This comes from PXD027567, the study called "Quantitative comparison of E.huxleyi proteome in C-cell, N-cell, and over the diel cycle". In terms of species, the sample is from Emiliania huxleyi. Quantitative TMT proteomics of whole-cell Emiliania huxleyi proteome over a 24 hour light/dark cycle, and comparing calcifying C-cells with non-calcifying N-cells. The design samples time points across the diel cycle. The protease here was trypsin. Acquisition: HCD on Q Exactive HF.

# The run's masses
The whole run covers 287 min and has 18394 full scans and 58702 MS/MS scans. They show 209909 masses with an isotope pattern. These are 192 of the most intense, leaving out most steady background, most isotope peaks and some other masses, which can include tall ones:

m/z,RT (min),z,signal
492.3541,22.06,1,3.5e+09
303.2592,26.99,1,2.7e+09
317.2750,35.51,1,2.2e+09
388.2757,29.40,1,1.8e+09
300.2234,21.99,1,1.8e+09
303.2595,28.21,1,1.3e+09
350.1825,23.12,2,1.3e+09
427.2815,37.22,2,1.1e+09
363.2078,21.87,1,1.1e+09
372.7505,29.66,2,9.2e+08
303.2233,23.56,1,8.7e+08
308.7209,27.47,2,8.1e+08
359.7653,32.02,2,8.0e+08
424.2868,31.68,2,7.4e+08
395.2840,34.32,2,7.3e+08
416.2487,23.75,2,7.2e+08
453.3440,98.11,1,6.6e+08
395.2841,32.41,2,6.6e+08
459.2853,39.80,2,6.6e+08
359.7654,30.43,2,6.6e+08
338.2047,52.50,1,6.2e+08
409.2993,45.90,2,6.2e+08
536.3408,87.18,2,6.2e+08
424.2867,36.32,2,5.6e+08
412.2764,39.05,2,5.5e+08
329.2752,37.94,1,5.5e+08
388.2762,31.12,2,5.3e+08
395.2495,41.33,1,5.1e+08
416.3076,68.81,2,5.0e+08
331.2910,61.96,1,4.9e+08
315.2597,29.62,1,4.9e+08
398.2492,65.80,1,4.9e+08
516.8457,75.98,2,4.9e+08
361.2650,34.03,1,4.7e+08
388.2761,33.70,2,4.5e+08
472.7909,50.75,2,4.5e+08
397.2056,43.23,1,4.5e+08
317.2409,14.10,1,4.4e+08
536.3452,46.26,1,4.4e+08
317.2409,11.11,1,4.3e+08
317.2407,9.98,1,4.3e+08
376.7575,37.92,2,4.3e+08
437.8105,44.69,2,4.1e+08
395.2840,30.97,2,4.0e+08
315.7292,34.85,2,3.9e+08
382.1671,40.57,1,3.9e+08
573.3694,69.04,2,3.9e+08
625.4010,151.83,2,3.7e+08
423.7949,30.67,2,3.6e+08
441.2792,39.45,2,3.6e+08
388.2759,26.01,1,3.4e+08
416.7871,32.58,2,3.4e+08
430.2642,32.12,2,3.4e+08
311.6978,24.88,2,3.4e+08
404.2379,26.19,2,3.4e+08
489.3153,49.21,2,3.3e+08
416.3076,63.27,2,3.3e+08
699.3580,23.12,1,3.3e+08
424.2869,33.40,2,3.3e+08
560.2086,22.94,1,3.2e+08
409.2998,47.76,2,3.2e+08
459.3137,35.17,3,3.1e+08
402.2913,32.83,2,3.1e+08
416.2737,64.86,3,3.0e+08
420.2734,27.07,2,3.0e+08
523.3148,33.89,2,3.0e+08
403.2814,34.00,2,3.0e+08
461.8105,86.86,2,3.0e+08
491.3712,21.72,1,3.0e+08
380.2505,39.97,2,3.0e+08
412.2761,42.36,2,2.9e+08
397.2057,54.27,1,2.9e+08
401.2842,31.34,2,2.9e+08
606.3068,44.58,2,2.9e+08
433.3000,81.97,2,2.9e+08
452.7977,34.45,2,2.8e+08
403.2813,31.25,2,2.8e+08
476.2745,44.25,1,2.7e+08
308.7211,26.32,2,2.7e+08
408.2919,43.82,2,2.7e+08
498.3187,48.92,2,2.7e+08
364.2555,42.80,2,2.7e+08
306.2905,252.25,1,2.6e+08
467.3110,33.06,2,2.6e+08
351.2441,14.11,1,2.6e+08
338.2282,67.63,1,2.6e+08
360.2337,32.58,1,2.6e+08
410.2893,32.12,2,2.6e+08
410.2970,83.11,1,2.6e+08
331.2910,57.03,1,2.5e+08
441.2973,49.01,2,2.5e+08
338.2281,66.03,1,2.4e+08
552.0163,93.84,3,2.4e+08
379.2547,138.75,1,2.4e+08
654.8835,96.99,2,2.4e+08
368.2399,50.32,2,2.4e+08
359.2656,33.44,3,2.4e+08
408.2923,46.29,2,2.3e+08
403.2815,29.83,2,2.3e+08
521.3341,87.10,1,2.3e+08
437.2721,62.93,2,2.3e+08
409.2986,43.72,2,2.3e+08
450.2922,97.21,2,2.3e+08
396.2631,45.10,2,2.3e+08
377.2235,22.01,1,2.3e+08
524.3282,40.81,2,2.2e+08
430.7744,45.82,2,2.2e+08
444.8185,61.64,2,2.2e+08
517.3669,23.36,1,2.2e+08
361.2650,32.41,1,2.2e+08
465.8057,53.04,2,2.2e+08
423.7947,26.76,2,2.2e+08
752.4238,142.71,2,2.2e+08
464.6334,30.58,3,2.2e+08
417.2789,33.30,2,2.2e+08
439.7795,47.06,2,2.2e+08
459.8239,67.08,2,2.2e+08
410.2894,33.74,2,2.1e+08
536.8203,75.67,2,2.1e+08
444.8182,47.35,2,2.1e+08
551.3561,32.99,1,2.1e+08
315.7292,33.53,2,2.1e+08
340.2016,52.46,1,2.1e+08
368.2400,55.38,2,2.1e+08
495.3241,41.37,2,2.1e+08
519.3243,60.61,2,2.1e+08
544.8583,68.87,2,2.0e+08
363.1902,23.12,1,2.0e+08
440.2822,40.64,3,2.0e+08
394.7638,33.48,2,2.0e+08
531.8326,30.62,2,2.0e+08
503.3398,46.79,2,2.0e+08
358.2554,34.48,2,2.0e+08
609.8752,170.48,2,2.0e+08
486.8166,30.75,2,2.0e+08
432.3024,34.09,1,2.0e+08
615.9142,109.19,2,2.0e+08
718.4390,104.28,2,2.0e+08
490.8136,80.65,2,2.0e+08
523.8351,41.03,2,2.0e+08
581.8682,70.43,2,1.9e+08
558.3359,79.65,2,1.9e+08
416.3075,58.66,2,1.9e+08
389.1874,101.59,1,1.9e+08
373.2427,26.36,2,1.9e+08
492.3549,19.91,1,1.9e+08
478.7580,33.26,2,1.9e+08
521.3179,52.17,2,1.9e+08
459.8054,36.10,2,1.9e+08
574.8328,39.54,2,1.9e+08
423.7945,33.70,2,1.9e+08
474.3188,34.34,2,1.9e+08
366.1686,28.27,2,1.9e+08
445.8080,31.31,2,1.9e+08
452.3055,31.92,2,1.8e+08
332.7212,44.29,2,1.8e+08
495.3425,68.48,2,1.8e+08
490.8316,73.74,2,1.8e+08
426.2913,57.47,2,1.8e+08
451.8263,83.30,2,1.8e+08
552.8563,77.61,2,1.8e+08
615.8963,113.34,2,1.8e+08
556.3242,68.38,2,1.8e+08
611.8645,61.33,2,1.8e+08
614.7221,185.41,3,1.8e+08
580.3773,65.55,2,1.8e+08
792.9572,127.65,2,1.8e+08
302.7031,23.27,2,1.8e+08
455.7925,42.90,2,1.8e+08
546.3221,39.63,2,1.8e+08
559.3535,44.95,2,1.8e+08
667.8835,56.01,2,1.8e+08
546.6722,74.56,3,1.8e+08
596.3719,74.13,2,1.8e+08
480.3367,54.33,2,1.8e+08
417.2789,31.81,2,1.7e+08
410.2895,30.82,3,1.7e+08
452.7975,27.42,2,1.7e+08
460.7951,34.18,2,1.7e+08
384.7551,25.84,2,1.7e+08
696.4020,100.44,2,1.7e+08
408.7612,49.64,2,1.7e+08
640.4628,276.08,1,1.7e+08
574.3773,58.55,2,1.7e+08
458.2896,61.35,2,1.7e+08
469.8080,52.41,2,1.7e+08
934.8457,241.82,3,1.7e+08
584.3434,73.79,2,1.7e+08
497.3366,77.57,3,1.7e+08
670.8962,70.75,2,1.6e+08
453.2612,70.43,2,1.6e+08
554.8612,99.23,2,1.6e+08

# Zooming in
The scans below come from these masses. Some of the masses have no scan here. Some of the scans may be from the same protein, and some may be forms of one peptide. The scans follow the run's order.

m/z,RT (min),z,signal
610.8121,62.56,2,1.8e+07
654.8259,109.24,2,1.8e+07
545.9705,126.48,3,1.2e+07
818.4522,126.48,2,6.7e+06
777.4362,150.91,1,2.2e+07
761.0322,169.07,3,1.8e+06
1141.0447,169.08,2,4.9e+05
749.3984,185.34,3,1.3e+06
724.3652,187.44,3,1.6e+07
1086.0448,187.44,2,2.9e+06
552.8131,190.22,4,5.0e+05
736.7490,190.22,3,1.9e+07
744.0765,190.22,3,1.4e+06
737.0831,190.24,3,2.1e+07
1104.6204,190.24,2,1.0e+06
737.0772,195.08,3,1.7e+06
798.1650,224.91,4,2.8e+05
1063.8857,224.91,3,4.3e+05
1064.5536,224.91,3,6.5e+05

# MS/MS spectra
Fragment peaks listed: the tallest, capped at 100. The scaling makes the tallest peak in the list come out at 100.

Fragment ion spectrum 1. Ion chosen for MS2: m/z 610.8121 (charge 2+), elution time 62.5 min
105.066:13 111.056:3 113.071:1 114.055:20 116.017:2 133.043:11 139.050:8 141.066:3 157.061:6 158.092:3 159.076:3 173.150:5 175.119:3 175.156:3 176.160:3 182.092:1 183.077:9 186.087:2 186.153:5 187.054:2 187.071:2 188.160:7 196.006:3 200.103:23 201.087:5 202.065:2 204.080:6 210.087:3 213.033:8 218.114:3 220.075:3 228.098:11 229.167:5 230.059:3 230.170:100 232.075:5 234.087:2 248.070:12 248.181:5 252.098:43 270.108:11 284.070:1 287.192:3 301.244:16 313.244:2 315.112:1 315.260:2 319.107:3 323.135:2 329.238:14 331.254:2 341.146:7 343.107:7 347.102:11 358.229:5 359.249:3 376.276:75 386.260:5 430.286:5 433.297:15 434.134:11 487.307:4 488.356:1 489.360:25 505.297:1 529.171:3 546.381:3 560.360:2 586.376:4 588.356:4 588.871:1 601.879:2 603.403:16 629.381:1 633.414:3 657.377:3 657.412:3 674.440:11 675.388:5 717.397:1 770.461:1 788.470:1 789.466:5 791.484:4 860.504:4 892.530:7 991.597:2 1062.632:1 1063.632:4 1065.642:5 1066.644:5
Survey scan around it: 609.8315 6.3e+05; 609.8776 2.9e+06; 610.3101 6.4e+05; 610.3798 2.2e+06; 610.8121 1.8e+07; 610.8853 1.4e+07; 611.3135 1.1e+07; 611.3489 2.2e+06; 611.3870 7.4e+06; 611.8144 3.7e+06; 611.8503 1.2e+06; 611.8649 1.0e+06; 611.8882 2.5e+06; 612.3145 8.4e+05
Peptide: [+42.0106]-ASC[+57.0215]ADANLK[+229.1629], confident, 99%
Protein: Serine hydroxymethyltransferase (EMIHUDRAFT_433725, R1DPF5)
Fragment assignments: 114.06 (b1), 133.04 (C(cam) immonium), 183.08 (b2-H2O), 201.09 (b2), 230.17 (whole tag), 319.11 (SC[+57.0215]A internal), 343.11 (b3-H2O), 347.10 (C[+57.0215]AD internal), 359.25 (y1-NH3), 376.28 (y1), 434.13 (SC[+57.0215]AD internal), 489.36 (y2), 529.17 (b5-H2O), 586.38 (y3-NH3), 603.40 (y3), 657.41 (y4-NH3), 674.44 (y4), 789.47 (y5), 860.50 (y6)
Probably mixed in: [+229.1629]-VTGTSIGK[+229.1629] [z=2] - 430.29 (b2), 433.30 (y2), 487.31 (b3), 546.38 (y3), 588.36 (b4), 633.41 (y4), 675.39 (b5), 788.47 (b6), 791.48 (y6), 892.53 (y7)

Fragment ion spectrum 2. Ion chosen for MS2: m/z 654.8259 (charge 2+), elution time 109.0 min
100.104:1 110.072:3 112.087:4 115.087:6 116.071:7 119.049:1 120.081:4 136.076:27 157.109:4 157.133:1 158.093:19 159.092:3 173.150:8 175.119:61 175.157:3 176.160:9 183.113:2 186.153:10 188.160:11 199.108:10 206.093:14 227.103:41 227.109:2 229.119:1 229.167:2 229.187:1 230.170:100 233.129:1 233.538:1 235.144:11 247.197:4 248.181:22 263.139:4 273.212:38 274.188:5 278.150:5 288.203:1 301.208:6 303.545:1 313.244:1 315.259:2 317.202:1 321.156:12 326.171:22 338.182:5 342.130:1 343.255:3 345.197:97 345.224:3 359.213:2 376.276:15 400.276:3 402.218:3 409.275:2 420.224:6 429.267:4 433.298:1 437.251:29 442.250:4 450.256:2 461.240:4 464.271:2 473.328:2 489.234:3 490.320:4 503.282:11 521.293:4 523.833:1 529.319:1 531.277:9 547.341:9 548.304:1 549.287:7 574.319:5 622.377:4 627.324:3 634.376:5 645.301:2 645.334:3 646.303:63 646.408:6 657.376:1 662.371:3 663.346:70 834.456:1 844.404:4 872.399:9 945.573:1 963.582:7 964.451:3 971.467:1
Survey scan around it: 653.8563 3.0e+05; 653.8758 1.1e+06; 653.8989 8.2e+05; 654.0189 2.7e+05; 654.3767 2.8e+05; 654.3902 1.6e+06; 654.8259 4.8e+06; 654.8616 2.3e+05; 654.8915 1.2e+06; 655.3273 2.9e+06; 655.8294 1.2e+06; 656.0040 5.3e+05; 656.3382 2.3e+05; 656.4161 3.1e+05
Peptide: [+229.1629]-DWDPEVYR, confident, 98%
Protein: Serine hydroxymethyltransferase (EMIHUDRAFT_433725, R1DPF5)
Fragment assignments: 112.09 (R-NH3 immonium), 136.08 (Y immonium), 157.11 (y1-H2O), 158.09 (y1-NH3), 159.09 (W immonium), 175.12 (y1), 199.11 (PE-CO internal), 227.10 (PE internal), 229.12 (EV internal), 230.17 (whole tag), 235.14 (VY-CO internal), 263.14 (VY internal), 317.20 (a1), 321.16 (y2-NH3), 326.17 (PEV internal), 338.18 (y2), 342.13 (DPE internal), 345.20 (b1), 420.22 (y3-NH3), 437.25 (y3), 489.23 (PEVY internal), 503.28 (a2), 531.28 (b2), 645.33 (y5-H2O), 646.30 (b3), 663.35 (y5), 844.40 (a5), 872.40 (b5), 964.45 (y7), 971.47 (b6)

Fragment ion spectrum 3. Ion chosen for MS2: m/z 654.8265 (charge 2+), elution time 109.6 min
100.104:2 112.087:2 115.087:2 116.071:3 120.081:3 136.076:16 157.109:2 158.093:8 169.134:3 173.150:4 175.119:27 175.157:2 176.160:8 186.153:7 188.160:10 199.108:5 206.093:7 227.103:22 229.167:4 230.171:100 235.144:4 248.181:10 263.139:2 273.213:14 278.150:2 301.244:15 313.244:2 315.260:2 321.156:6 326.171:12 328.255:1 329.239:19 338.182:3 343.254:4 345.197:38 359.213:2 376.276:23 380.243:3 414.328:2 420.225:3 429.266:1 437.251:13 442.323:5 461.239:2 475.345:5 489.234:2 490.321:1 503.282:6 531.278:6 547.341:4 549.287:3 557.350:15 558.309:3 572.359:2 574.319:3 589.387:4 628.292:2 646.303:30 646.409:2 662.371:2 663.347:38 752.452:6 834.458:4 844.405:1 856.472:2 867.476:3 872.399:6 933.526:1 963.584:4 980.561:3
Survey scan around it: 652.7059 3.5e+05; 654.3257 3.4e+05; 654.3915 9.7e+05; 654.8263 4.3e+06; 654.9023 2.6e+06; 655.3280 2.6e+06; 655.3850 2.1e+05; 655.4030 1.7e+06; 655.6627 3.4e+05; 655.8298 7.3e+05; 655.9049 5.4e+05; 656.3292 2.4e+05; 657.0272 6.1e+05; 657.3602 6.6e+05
Same precursor as scan 2. Recurring here: scan 2's b1, b2, b3, b5, y1, y2, y3 and y5.
Peptide: [+229.1629]-DWDPEVYR, confident, 99%
Protein: Serine hydroxymethyltransferase (EMIHUDRAFT_433725, R1DPF5)
Fragment assignments: 112.09 (R-NH3 immonium), 136.08 (Y immonium), 157.11 (y1-H2O), 158.09 (y1-NH3), 175.12 (y1), 230.17 (whole tag), 321.16 (y2-NH3), 326.17 (PEV internal), 338.18 (y2), 345.20 (b1), 420.23 (y3-NH3), 437.25 (y3), 489.23 (PEVY internal), 503.28 (a2), 531.28 (b2), 628.29 (b3-H2O), 646.30 (b3), 663.35 (y5), 844.41 (a5), 872.40 (b5)
Probably mixed in: [+229.1629]-VIDYNVK[+229.1629] [z=2] - 376.28 (y1), 442.32 (b2), 475.35 (y2), 557.35 (b3), 589.39 (y3), 752.45 (y4), 834.46 (b5), 867.48 (y5), 933.53 (b6), 980.56 (y6)

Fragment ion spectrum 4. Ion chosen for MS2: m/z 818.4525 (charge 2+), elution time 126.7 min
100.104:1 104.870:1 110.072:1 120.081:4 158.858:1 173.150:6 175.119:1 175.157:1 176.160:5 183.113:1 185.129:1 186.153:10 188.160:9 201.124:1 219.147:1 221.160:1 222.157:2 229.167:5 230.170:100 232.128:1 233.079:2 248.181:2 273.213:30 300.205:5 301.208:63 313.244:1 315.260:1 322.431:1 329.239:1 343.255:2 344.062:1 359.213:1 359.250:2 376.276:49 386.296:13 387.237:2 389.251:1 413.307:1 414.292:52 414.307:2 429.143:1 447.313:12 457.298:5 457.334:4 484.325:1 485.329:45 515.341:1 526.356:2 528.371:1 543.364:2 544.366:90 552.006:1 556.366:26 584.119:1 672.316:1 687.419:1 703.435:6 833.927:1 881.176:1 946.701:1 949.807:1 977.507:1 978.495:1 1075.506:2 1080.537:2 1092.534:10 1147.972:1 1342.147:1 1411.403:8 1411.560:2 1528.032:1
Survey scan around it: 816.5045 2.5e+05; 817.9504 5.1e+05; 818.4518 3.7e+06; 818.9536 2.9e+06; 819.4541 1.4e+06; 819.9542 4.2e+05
Peptide: [+229.1629]-ALAAFNC[+57.0215]DPAK[+229.1629], confident, 99%
Protein: Serine hydroxymethyltransferase (EMIHUDRAFT_433725, R1DPF5)
Fragment assignments: 120.08 (F immonium), 185.13 (LA internal), 230.17 (whole tag), 273.21 (a1), 301.21 (b1), 359.25 (y1-NH3), 376.28 (y1), 386.30 (a2), 414.29 (b2), 447.31 (y2), 457.33 (a3), 485.33 (b3), 526.36 (y3-H2O), 528.37 (a4), 544.37 (y3), 556.37 (b4), 703.44 (b5), 977.51 (b7), 1075.51 (b8-NH3), 1080.54 (y7), 1092.53 (b8)

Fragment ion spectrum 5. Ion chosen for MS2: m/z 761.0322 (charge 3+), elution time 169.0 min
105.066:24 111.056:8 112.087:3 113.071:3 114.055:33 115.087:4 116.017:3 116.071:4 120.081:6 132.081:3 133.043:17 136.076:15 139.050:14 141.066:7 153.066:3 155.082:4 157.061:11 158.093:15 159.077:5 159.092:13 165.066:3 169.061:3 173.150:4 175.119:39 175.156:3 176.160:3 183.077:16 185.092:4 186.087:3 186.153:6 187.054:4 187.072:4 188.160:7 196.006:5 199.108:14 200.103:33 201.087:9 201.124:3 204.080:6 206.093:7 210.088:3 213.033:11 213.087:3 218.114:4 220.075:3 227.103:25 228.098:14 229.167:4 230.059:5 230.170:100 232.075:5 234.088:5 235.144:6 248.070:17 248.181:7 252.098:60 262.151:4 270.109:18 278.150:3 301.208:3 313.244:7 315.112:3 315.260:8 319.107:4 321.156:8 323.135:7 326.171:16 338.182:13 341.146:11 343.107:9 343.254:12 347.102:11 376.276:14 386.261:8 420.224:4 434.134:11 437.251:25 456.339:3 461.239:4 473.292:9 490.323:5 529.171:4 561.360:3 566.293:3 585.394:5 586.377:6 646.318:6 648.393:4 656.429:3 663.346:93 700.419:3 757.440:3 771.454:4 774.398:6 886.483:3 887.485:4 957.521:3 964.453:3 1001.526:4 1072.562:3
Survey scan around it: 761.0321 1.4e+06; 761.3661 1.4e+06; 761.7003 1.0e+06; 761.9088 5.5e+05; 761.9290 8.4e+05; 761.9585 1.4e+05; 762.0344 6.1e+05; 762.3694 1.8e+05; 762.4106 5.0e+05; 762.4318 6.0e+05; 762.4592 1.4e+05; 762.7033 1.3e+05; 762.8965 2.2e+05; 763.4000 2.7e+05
Relative to scan 3, the neutral mass is about 972.44 Da heavier. Recurring here: that scan's y1, y2, y3 and y5.
Peptide: [+42.0106]-ASC[+57.0215]ADANLK[+229.1629]DWDPEVYR, confident, 99%
Protein: Serine hydroxymethyltransferase (EMIHUDRAFT_433725, R1DPF5)
Fragment assignments: 112.09 (R-NH3 immonium), 114.06 (b1), 133.04 (C(cam) immonium), 136.08 (Y immonium), 158.09 (y1-NH3), 159.09 (W immonium), 175.12 (y1), 183.08 (b2-H2O), 201.09 (b2), 230.17 (whole tag), 319.11 (SC[+57.0215]A internal), 321.16 (y2-NH3), 326.17 (PEV internal), 338.18 (y2), 343.11 (b3-H2O), 347.10 (C[+57.0215]AD internal), 420.22 (y3-NH3), 434.13 (SC[+57.0215]AD internal), 437.25 (y3), 529.17 (b5-H2O), 566.29 (y4), 585.39 (NLK[+229.1629] internal), 586.38 (LK[+229.1629]D internal), 646.32 (y5-NH3), 656.43 (ANLK[+229.1629] internal), 663.35 (y5), 700.42 (NLK[+229.1629]D internal), 774.40 (K[+229.1629]DWD internal), 964.45 (y7)

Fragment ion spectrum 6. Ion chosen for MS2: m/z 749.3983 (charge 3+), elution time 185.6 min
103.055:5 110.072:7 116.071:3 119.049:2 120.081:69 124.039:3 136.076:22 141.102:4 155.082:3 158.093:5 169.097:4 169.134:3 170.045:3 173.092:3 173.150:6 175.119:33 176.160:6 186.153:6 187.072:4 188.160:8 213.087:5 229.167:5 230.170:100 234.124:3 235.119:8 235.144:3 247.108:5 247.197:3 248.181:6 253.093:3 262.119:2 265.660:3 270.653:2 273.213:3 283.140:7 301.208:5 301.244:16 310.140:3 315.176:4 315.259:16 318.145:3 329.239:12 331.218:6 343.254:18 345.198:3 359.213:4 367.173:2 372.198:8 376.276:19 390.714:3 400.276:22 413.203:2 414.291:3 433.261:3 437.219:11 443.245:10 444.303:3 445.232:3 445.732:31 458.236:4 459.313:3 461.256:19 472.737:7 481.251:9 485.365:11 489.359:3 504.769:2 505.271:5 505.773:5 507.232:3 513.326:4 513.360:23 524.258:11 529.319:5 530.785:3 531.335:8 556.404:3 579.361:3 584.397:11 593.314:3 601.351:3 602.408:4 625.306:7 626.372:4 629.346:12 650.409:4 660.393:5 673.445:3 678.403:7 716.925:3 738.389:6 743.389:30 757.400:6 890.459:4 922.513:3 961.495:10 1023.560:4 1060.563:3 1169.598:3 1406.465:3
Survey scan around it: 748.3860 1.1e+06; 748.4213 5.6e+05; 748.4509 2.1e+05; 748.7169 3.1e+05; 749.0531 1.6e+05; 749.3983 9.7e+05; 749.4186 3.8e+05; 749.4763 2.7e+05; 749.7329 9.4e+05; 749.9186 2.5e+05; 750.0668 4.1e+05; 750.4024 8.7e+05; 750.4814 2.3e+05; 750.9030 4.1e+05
Peptide: [+229.1629]-SGSPANFAVYTALLTPHDR, confident, 99%
Protein: Serine hydroxymethyltransferase (EMIHUDRAFT_433725, R1DPF5)
Fragment assignments: 110.07 (H immonium), 120.08 (F immonium), 136.08 (Y immonium), 158.09 (y1-NH3), 175.12 (y1), 230.17 (whole tag), 283.14 (PAN internal), 433.26 (a3), 443.25 (b3-H2O), 461.26 (b3), 507.23 (y4-NH3), 524.26 (y4), 601.35 (a5), 625.31 (y5), 629.35 (b5), 738.39 (y6), 743.39 (b6), 890.46 (b7), 922.51 (y8), 961.50 (b8), 1023.56 (y9), 1060.56 (b9), 1169.60 (y10-NH3)

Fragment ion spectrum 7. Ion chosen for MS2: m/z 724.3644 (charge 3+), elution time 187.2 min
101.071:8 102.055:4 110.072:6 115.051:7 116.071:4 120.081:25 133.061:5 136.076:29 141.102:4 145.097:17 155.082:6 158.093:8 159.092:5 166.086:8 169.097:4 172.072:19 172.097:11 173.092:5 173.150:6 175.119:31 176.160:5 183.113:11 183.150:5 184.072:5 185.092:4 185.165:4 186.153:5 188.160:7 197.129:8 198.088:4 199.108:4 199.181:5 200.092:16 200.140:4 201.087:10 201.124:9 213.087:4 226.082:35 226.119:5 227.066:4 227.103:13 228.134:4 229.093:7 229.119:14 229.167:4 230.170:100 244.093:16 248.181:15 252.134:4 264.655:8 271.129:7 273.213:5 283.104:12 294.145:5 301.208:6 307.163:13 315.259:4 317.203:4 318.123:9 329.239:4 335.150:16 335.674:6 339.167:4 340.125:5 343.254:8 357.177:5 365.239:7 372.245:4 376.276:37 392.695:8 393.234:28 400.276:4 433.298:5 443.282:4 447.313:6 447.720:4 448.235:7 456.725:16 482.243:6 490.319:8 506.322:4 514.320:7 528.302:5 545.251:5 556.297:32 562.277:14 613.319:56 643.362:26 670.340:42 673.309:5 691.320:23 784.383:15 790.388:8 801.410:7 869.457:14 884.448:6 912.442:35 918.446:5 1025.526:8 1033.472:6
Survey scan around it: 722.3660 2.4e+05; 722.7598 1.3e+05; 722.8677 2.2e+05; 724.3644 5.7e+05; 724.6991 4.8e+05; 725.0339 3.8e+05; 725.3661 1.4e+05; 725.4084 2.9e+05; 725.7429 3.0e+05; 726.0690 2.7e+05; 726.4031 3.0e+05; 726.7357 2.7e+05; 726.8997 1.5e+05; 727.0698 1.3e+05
Peptide: [+229.1629]-YYGGNQIIDQVENLC[+57.0215]R, confident, 99%
Protein: Serine hydroxymethyltransferase (EMIHUDRAFT_433725, R1DPF5)
Fragment assignments: 101.07 (Q immonium), 102.06 (E immonium), 136.08 (Y immonium), 158.09 (y1-NH3), 175.12 (y1), 229.09 (GGN internal), 230.17 (whole tag), 318.12 (y2-NH3), 335.15 (y2), 357.18 (IDQ internal), 365.24 (a1), 393.23 (b1), 448.24 (y3), 528.30 (a2), 545.25 (y4-NH3), 556.30 (b2), 562.28 (y4), 613.32 (b3), 670.34 (b4), 673.31 (y5-H2O), 691.32 (y5), 784.38 (b5), 790.39 (y6), 884.45 (a6), 912.44 (b6), 918.45 (y7), 1025.53 (b7), 1033.47 (y8)

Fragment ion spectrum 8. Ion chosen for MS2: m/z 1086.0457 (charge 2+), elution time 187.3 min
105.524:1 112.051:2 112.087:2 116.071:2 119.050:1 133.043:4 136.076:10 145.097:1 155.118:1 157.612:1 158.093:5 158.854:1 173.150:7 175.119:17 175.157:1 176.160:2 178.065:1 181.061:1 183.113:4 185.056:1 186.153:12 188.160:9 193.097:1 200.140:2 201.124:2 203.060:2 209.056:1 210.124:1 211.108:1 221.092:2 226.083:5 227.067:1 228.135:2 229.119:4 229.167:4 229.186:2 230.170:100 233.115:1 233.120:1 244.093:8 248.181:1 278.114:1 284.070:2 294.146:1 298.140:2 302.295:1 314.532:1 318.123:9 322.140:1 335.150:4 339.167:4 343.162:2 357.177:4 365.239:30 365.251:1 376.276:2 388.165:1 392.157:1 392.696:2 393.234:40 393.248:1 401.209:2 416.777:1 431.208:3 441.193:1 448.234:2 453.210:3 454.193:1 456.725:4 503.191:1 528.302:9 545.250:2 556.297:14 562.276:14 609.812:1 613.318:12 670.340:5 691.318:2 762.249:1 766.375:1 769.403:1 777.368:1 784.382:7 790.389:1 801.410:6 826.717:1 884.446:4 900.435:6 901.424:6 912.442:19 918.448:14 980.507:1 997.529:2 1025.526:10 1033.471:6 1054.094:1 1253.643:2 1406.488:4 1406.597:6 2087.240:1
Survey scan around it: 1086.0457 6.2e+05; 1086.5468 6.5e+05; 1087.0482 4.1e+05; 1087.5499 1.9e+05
Same neutral mass as scan 7, at another charge and at about the same time. Shared peaks include that scan's y1, y2, y3, y4, y5, y6, y7 and y8.
Peptide: [+229.1629]-YYGGNQIIDQVENLC[+57.0215]R, confident, 99%
Protein: Serine hydroxymethyltransferase (EMIHUDRAFT_433725, R1DPF5)
Fragment assignments: 112.09 (R-NH3 immonium), 133.04 (C(cam) immonium), 136.08 (Y immonium), 158.09 (y1-NH3), 175.12 (y1), 193.10 (YG-CO internal), 200.14 (QV-CO internal), 201.12 (ID-CO internal), 221.09 (YG internal), 228.14 (QV internal), 229.12 (ID internal), 230.17 (whole tag), 244.09 (DQ internal), 278.11 (YGG internal), 318.12 (y2-NH3), 335.15 (y2), 343.16 (DQV internal), 357.18 (IDQ internal), 365.24 (a1), 388.17 (NLC[+57.0215] internal), 392.16 (YGGN internal), 393.23 (b1), 431.21 (y3-NH3), 448.23 (y3), 528.30 (a2), 545.25 (y4-NH3), 556.30 (b2), 562.28 (y4), 613.32 (b3), 670.34 (b4), 691.32 (y5), 766.38 (b5-H2O), 784.38 (b5), 790.39 (y6), 884.45 (a6), 900.44 (y7-H2O), 901.42 (y7-NH3), 912.44 (b6), 918.45 (y7), 997.53 (a7), 1025.53 (b7), 1033.47 (y8), 1253.64 (b9)

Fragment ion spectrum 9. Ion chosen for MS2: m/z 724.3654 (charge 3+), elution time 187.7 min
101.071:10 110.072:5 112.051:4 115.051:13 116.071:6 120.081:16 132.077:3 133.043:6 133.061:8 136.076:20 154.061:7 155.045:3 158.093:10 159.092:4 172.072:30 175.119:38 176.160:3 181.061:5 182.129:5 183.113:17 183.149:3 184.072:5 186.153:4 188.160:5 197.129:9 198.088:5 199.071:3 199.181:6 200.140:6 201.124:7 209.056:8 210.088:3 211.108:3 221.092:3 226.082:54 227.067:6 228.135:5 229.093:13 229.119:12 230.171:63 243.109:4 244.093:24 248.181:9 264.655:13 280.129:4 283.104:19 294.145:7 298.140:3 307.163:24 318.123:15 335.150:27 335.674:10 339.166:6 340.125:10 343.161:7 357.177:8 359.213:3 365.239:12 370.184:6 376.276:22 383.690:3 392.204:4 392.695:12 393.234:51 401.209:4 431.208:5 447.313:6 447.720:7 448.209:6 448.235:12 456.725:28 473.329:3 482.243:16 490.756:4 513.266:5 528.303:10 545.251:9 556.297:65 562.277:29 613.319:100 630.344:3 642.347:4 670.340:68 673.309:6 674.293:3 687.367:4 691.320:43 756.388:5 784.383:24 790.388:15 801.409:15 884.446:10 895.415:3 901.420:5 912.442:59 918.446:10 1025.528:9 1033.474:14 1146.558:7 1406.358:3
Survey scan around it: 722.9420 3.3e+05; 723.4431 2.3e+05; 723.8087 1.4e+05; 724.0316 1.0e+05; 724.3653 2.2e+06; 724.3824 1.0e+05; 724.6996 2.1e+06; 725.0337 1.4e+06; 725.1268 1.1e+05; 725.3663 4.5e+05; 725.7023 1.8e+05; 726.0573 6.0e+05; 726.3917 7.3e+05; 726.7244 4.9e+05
Same neutral mass as scan 8, at another charge and at about the same time. Recurring here: that scan's y1, y2, y3, y4, y5, y6, y7 and y8.
Peptide: [+229.1629]-YYGGNQIIDQVENLC[+57.0215]R, confident, 99%
Protein: Serine hydroxymethyltransferase (EMIHUDRAFT_433725, R1DPF5)
Fragment assignments: 101.07 (Q immonium), 115.05 (GG internal), 133.04 (C(cam) immonium), 136.08 (Y immonium), 158.09 (y1-NH3), 172.07 (GN internal), 175.12 (y1), 200.14 (QV-CO internal), 201.12 (ID-CO internal), 221.09 (YG internal), 228.14 (QV internal), 229.09 (GGN internal), 229.12 (ID internal), 230.17 (whole tag), 243.11 (NQ internal), 244.09 (DQ internal), 318.12 (y2-NH3), 335.15 (y2), 343.16 (DQV internal), 357.18 (IDQ internal), 365.24 (a1), 393.23 (b1), 431.21 (y3-NH3), 448.24 (y3), 528.30 (a2), 545.25 (y4-NH3), 556.30 (b2), 562.28 (y4), 613.32 (b3), 642.35 (a4), 670.34 (b4), 673.31 (y5-H2O), 674.29 (y5-NH3), 691.32 (y5), 756.39 (a5), 784.38 (b5), 790.39 (y6), 884.45 (a6), 895.42 (b6-NH3), 901.42 (y7-NH3), 912.44 (b6), 918.45 (y7), 1025.53 (b7), 1033.47 (y8), 1146.56 (y9)

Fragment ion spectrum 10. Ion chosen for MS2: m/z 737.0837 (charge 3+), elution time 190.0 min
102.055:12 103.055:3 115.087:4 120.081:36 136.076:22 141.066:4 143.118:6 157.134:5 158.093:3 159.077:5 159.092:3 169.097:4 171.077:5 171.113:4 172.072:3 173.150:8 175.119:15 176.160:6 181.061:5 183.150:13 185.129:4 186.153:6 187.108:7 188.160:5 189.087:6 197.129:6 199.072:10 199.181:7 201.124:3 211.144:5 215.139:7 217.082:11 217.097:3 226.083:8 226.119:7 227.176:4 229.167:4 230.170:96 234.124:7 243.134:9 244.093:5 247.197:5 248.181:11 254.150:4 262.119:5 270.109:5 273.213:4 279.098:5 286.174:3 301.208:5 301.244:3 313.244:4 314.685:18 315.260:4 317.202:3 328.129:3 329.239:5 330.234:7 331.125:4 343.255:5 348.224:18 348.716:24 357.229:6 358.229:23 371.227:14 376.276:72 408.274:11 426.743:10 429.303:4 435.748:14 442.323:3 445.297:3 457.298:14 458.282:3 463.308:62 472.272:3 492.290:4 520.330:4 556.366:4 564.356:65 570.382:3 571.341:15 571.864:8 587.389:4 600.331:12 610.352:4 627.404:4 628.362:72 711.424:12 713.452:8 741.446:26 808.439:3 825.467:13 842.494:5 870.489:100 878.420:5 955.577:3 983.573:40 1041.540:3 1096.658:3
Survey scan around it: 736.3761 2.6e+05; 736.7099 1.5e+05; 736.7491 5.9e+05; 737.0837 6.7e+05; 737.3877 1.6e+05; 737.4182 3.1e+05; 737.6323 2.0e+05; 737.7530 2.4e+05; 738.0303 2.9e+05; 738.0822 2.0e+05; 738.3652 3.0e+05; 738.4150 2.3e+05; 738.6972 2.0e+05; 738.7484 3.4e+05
Peptide: [+229.1629]-QVNGIELIASENFTSK[+229.1629] via the M+1 peak, confident, 99%
Protein: Serine hydroxymethyltransferase (EMIHUDRAFT_433725, R1DPF5)
Fragment assignments: 102.06 (E immonium), 120.08 (F immonium), 141.07 (AS-H2O internal), 143.12 (GI-CO internal), 157.13 (IA-CO internal), 159.08 (AS internal), 171.08 (TS-H2O internal), 171.11 (GI internal), 172.07 (NG internal), 185.13 (IA internal), 189.09 (TS internal), 199.07 (SE-H2O internal), 199.18 (LI-CO internal), 215.14 (IE-CO internal), 217.08 (SE internal), 226.08 (EN-H2O internal), 227.18 (LI internal), 230.17 (whole tag), 234.12 (NF-CO internal), 243.13 (IE internal), 244.09 (EN internal), 262.12 (NF internal), 330.23 (a1), 331.13 (SEN internal), 358.23 (b1), 376.28 (y1), 429.30 (a2), 445.30 (y2-H2O), 457.30 (b2), 463.31 (y2), 564.36 (y3), 571.34 (b3), 610.35 (b4-H2O), 628.36 (b4), 711.42 (y4), 713.45 (a5), 741.45 (b5), 808.44 (y5-NH3), 825.47 (y5), 842.49 (a6), 870.49 (b6), 955.58 (a7), 983.57 (b7), 1041.54 (y7), 1096.66 (b8)

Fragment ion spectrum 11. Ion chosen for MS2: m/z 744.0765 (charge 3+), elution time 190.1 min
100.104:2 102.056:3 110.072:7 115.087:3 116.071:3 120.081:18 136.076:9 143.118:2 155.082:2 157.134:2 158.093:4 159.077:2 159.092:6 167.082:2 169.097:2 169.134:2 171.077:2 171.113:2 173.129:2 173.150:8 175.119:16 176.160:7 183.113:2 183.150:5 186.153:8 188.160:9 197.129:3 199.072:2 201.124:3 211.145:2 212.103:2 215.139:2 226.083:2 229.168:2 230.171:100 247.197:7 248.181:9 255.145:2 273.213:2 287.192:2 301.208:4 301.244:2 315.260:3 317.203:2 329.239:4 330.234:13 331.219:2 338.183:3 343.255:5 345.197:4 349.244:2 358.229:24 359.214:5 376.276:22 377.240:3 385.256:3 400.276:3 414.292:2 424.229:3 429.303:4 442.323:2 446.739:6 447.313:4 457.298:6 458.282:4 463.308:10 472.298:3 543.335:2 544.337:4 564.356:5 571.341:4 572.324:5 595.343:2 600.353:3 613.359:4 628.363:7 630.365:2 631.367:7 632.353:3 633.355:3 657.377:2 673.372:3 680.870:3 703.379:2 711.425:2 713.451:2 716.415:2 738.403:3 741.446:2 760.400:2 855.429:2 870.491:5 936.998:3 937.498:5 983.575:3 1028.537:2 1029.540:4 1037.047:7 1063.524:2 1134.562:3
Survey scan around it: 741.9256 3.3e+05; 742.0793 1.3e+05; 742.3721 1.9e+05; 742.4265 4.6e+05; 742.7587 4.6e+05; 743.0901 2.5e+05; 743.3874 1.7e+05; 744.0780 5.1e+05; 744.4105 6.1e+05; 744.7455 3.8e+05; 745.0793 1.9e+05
Peptide: [+229.1629]-QVNGIELIASENFTSK[+229.1629], carrying a sodium ion in place of a proton (+21.982 Da) at an undetermined site, probable, 90%
Protein: Serine hydroxymethyltransferase (EMIHUDRAFT_433725, R1DPF5)
Fragment assignments: 102.06 (E immonium), 120.08 (F immonium), 230.17 (whole tag), 330.23 (a1), 358.23 (b1), 376.28 (y1), 429.30 (a2), 457.30 (b2), 463.31 (y2), 564.36 (y3), 571.34 (b3), 628.36 (b4), 680.87 (y10++), 711.43 (y4), 713.45 (a5), 738.40 (precursor-NH3+++), 741.45 (b5), 870.49 (b6), 937.00 (y15++), 937.50 (y15++ isotope), 983.58 (b7), 1063.52 (y7), 1134.56 (y8)

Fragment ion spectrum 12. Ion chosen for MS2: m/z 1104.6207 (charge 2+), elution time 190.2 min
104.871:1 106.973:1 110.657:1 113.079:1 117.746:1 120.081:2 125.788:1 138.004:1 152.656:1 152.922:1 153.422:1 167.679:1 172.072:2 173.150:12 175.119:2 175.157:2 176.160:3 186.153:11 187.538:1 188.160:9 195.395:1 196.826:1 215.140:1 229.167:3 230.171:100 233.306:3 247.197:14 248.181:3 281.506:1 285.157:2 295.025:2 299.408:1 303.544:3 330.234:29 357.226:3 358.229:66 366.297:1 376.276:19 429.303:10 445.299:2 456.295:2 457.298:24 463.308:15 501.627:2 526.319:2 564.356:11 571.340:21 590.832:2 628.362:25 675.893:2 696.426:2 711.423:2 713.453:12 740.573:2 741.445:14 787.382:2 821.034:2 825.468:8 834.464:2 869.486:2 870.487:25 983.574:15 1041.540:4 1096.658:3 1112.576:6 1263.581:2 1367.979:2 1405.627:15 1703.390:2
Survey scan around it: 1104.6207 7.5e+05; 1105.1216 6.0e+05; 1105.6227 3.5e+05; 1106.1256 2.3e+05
Relative to scan 11, this peptide measures about 21.98 Da lighter. The peaks in common include scan 11's b4, b5, b6, b7, y1, y2, y3 and y4. Moved by the same mass: that scan's y7 to 1041.54, y8 to 1112.58.
Peptide: [+229.1629]-QVNGIELIASENFTSK[+229.1629], confident, 99%
Protein: Serine hydroxymethyltransferase (EMIHUDRAFT_433725, R1DPF5)
Fragment assignments: 120.08 (F immonium), 172.07 (NG internal), 230.17 (whole tag), 285.16 (NGI internal), 330.23 (a1), 358.23 (b1), 376.28 (y1), 429.30 (a2), 445.30 (y2-H2O), 457.30 (b2), 463.31 (y2), 564.36 (y3), 571.34 (b3), 628.36 (b4), 711.42 (y4), 713.45 (a5), 741.45 (b5), 825.47 (y5), 870.49 (b6), 983.57 (b7), 1041.54 (y7), 1096.66 (b8), 1112.58 (y8)

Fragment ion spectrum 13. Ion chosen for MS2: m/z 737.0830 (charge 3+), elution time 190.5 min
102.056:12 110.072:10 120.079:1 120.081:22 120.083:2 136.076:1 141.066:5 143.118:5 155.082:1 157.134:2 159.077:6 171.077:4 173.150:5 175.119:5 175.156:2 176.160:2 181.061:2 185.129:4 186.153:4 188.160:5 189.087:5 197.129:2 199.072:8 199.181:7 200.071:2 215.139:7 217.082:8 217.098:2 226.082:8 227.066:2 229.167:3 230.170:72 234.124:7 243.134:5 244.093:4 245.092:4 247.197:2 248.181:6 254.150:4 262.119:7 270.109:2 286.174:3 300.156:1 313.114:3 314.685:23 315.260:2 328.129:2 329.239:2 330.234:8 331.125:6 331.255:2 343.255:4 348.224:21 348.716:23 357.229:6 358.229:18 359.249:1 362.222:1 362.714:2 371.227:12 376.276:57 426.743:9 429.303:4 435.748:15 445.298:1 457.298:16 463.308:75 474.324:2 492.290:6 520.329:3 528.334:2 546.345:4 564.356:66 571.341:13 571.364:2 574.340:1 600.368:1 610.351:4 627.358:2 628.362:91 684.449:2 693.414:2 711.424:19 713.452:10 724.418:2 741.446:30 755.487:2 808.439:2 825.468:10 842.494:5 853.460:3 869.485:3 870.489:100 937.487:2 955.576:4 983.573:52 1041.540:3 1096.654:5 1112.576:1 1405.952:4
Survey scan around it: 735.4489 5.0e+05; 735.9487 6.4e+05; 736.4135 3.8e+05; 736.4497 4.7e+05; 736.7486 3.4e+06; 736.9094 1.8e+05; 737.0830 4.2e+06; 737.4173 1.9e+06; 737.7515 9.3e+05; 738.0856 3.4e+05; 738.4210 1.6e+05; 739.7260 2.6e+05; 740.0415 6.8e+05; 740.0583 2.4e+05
Peptide: [+229.1629]-QVNGIELIASENFTSK[+229.1629] via the M+1 peak, confident, 99%
Protein: Serine hydroxymethyltransferase (EMIHUDRAFT_433725, R1DPF5)
Fragment assignments: 102.06 (E immonium), 120.08 (F immonium), 141.07 (AS-H2O internal), 157.13 (IA-CO internal), 159.08 (AS internal), 171.08 (TS-H2O internal), 185.13 (IA internal), 189.09 (TS internal), 199.07 (SE-H2O internal), 215.14 (IE-CO internal), 217.08 (SE internal), 226.08 (EN-H2O internal), 230.17 (whole tag), 234.12 (NF-CO internal), 243.13 (IE internal), 244.09 (EN internal), 262.12 (NF internal), 300.16 (GIE internal), 313.11 (SEN-H2O internal), 330.23 (a1), 331.13 (SEN internal), 358.23 (b1), 359.25 (y1-NH3), 376.28 (y1), 429.30 (a2), 445.30 (y2-H2O), 457.30 (b2), 463.31 (y2), 546.35 (y3-H2O), 564.36 (y3), 571.34 (b3), 600.37 (a4), 610.35 (b4-H2O), 628.36 (b4), 693.41 (y4-H2O), 711.42 (y4), 713.45 (a5), 724.42 (b5-NH3), 741.45 (b5), 808.44 (y5-NH3), 825.47 (y5), 842.49 (a6), 853.46 (b6-NH3), 870.49 (b6), 937.49 (y6-NH3), 955.58 (a7), 983.57 (b7), 1041.54 (y7), 1096.65 (b8), 1112.58 (y8)

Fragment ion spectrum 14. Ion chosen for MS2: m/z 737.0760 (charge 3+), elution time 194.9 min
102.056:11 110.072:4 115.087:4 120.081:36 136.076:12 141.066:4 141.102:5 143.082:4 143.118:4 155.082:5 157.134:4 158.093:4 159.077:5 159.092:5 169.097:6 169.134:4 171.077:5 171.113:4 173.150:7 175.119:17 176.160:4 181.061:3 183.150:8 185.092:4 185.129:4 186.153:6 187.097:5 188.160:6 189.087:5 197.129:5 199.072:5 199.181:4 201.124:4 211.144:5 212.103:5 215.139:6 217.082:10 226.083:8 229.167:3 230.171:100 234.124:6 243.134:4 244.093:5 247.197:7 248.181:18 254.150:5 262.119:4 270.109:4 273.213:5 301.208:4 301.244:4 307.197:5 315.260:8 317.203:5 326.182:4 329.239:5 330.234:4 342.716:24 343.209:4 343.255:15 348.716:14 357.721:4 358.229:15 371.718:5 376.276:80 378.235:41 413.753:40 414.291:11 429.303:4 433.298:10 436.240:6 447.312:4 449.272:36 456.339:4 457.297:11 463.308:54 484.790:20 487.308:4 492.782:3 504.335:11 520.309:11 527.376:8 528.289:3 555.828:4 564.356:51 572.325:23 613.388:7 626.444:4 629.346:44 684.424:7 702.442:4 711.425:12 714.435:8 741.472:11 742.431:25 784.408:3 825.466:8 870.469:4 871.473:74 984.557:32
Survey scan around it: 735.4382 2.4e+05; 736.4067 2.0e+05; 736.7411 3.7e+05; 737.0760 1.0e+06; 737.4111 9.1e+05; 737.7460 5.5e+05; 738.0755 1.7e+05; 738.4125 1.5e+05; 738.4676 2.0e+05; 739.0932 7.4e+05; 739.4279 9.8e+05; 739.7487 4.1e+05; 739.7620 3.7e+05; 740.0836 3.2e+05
Relative to scan 12, the neutral mass is about 0.98 Da heavier. Recurring here: that scan's b1, b2, y1, y2, y3, y4 and y5. Moved by the same mass: scan 12's b3 to 572.33, b4 to 629.35, b5 to 742.43, b6 to 871.47, b7 to 984.56.
Peptide: [+229.1629]-QVN[+0.9840]GIELIASENFTSK[+229.1629], confident, 99%
Protein: Serine hydroxymethyltransferase (EMIHUDRAFT_433725, R1DPF5)
Fragment assignments: 102.06 (E immonium), 120.08 (F immonium), 230.17 (whole tag), 330.23 (a1), 358.23 (b1), 376.28 (y1), 429.30 (a2), 457.30 (b2), 463.31 (y2), 564.36 (y3), 572.33 (b3), 629.35 (b4), 711.43 (y4), 714.44 (a5), 742.43 (b5), 825.47 (y5), 871.47 (b6), 984.56 (b7)

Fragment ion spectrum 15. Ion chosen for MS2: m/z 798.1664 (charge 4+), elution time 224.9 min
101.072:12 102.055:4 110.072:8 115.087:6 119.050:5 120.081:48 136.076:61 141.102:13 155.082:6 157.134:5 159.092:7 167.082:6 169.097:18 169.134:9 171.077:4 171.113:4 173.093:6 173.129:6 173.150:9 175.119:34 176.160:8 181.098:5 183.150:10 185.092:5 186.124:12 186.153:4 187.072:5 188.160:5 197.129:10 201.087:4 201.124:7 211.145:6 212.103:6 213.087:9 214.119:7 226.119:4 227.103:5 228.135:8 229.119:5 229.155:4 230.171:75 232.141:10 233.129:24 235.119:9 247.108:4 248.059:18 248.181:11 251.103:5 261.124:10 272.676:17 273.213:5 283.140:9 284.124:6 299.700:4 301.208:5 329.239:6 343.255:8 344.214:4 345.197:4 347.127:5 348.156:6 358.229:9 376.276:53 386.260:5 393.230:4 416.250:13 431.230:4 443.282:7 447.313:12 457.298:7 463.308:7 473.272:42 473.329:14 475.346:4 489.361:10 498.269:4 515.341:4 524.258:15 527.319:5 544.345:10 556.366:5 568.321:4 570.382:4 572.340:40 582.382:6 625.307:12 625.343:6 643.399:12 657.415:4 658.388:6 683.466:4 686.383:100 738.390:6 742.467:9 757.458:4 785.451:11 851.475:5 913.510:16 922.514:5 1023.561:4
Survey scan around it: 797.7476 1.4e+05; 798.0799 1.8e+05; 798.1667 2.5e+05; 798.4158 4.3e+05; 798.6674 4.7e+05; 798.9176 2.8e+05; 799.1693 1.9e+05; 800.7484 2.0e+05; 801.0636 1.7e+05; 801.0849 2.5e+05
Against scan 6, this peptide measures about 943.46 Da heavier. Shared peaks include scan 6's y1, y4, y5, y6, y8 and y9.
Peptide: [+229.1629]-WGVNVQPYSGSPANFAVYTALLTPHDR, confident, 99%
Protein: Serine hydroxymethyltransferase (EMIHUDRAFT_433725, R1DPF5)
Fragment assignments: 101.07 (Q immonium), 110.07 (H immonium), 120.08 (F immonium), 136.08 (Y immonium), 159.09 (W immonium), 175.12 (y1), 230.17 (whole tag), 283.14 (PAN internal), 348.16 (PYS internal), 416.25 (b1), 473.27 (b2), 524.26 (y4), 544.35 (a3), 572.34 (b3), 625.31 (y5), 658.39 (a4), 686.38 (b4), 738.39 (y6), 757.46 (a5), 785.45 (b5), 851.48 (y7), 913.51 (b6), 922.51 (y8), 1023.56 (y9)

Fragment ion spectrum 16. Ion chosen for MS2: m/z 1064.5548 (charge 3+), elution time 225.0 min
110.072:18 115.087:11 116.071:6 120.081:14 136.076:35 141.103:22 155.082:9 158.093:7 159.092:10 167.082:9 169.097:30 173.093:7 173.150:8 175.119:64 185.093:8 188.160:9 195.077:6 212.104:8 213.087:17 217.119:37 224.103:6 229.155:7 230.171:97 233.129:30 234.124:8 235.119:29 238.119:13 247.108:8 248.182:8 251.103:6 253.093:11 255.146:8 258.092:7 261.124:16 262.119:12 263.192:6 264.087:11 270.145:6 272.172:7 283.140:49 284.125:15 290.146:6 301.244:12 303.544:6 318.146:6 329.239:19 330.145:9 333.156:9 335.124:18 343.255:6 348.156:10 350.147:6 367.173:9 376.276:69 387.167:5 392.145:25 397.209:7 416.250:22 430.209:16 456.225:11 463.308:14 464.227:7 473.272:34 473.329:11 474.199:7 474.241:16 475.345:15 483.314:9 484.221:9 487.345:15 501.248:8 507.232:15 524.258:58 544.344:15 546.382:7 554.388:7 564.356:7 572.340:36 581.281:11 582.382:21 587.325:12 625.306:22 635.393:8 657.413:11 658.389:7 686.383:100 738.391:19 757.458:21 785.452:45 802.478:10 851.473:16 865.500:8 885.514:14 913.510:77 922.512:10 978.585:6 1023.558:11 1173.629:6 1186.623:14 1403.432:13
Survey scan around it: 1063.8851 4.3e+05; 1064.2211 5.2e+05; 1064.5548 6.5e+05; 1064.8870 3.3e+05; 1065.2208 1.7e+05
Peptide: [+229.1629]-WGVNVQPYSGSPANFAVYTALLTPHDR via the M+2 peak, confident, 99%
Protein: Serine hydroxymethyltransferase (EMIHUDRAFT_433725, R1DPF5)
Fragment assignments: 110.07 (H immonium), 120.08 (F immonium), 136.08 (Y immonium), 158.09 (y1-NH3), 159.09 (W immonium), 175.12 (y1), 230.17 (whole tag), 283.14 (PAN internal), 290.15 (y2), 330.15 (PYS-H2O internal), 333.16 (ANF internal), 348.16 (PYS internal), 350.15 (PHD internal), 416.25 (b1), 430.21 (PANF internal), 473.27 (b2), 501.25 (PANFA internal), 507.23 (y4-NH3), 524.26 (y4), 544.34 (a3), 572.34 (b3), 625.31 (y5), 658.39 (a4), 686.38 (b4), 738.39 (y6), 757.46 (a5), 785.45 (b5), 851.47 (y7), 885.51 (a6), 913.51 (b6), 922.51 (y8), 1023.56 (y9), 1173.63 (b8), 1186.62 (y10)

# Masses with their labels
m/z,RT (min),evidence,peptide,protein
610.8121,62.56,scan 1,[+42.0106]-ASC[+57.0215]ADANLK[+229.1629],Serine hydroxymethyltransferase (R1DPF5)
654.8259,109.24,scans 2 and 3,[+229.1629]-DWDPEVYR,Serine hydroxymethyltransferase (R1DPF5)
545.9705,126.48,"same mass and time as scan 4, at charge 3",[+229.1629]-ALAAFNC[+57.0215]DPAK[+229.1629],Serine hydroxymethyltransferase (R1DPF5)
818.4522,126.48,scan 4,[+229.1629]-ALAAFNC[+57.0215]DPAK[+229.1629],Serine hydroxymethyltransferase (R1DPF5)
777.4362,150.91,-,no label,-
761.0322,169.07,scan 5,[+42.0106]-ASC[+57.0215]ADANLK[+229.1629]DWDPEVYR,Serine hydroxymethyltransferase (R1DPF5)
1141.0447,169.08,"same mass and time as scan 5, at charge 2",[+42.0106]-ASC[+57.0215]ADANLK[+229.1629]DWDPEVYR,Serine hydroxymethyltransferase (R1DPF5)
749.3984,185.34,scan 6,[+229.1629]-SGSPANFAVYTALLTPHDR,Serine hydroxymethyltransferase (R1DPF5)
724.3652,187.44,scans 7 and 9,[+229.1629]-YYGGNQIIDQVENLC[+57.0215]R,Serine hydroxymethyltransferase (R1DPF5)
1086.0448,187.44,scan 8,[+229.1629]-YYGGNQIIDQVENLC[+57.0215]R,Serine hydroxymethyltransferase (R1DPF5)
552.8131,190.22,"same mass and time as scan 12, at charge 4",[+229.1629]-QVNGIELIASENFTSK[+229.1629],Serine hydroxymethyltransferase (R1DPF5)
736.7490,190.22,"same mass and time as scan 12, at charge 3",[+229.1629]-QVNGIELIASENFTSK[+229.1629],Serine hydroxymethyltransferase (R1DPF5)
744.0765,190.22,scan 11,[+229.1629]-QVNGIELIASENFTSK[+229.1629] with a sodium ion in place of a proton (+21.982 Da) (unlocalised),Serine hydroxymethyltransferase (R1DPF5)
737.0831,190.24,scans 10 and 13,[+229.1629]-QVNGIELIASENFTSK[+229.1629] via the M+1 peak,Serine hydroxymethyltransferase (R1DPF5)
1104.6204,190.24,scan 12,[+229.1629]-QVNGIELIASENFTSK[+229.1629],Serine hydroxymethyltransferase (R1DPF5)
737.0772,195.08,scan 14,[+229.1629]-QVN[+0.9840]GIELIASENFTSK[+229.1629],Serine hydroxymethyltransferase (R1DPF5)
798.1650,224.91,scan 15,[+229.1629]-WGVNVQPYSGSPANFAVYTALLTPHDR,Serine hydroxymethyltransferase (R1DPF5)
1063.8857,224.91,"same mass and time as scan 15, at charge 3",[+229.1629]-WGVNVQPYSGSPANFAVYTALLTPHDR,Serine hydroxymethyltransferase (R1DPF5)
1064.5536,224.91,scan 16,[+229.1629]-WGVNVQPYSGSPANFAVYTALLTPHDR via the M+2 peak,Serine hydroxymethyltransferase (R1DPF5)

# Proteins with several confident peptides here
- Scans 1, 2, 3, 4, 5, 6, 7, 8, 9, 10, 11, 12, 13, 14, 15 and 16: 8 peptides of Serine hydroxymethyltransferase (EMIHUDRAFT_433725, R1DPF5). These scans cover residues 2-18, 27-42, 65-80 and 83-120 of its 458 residues.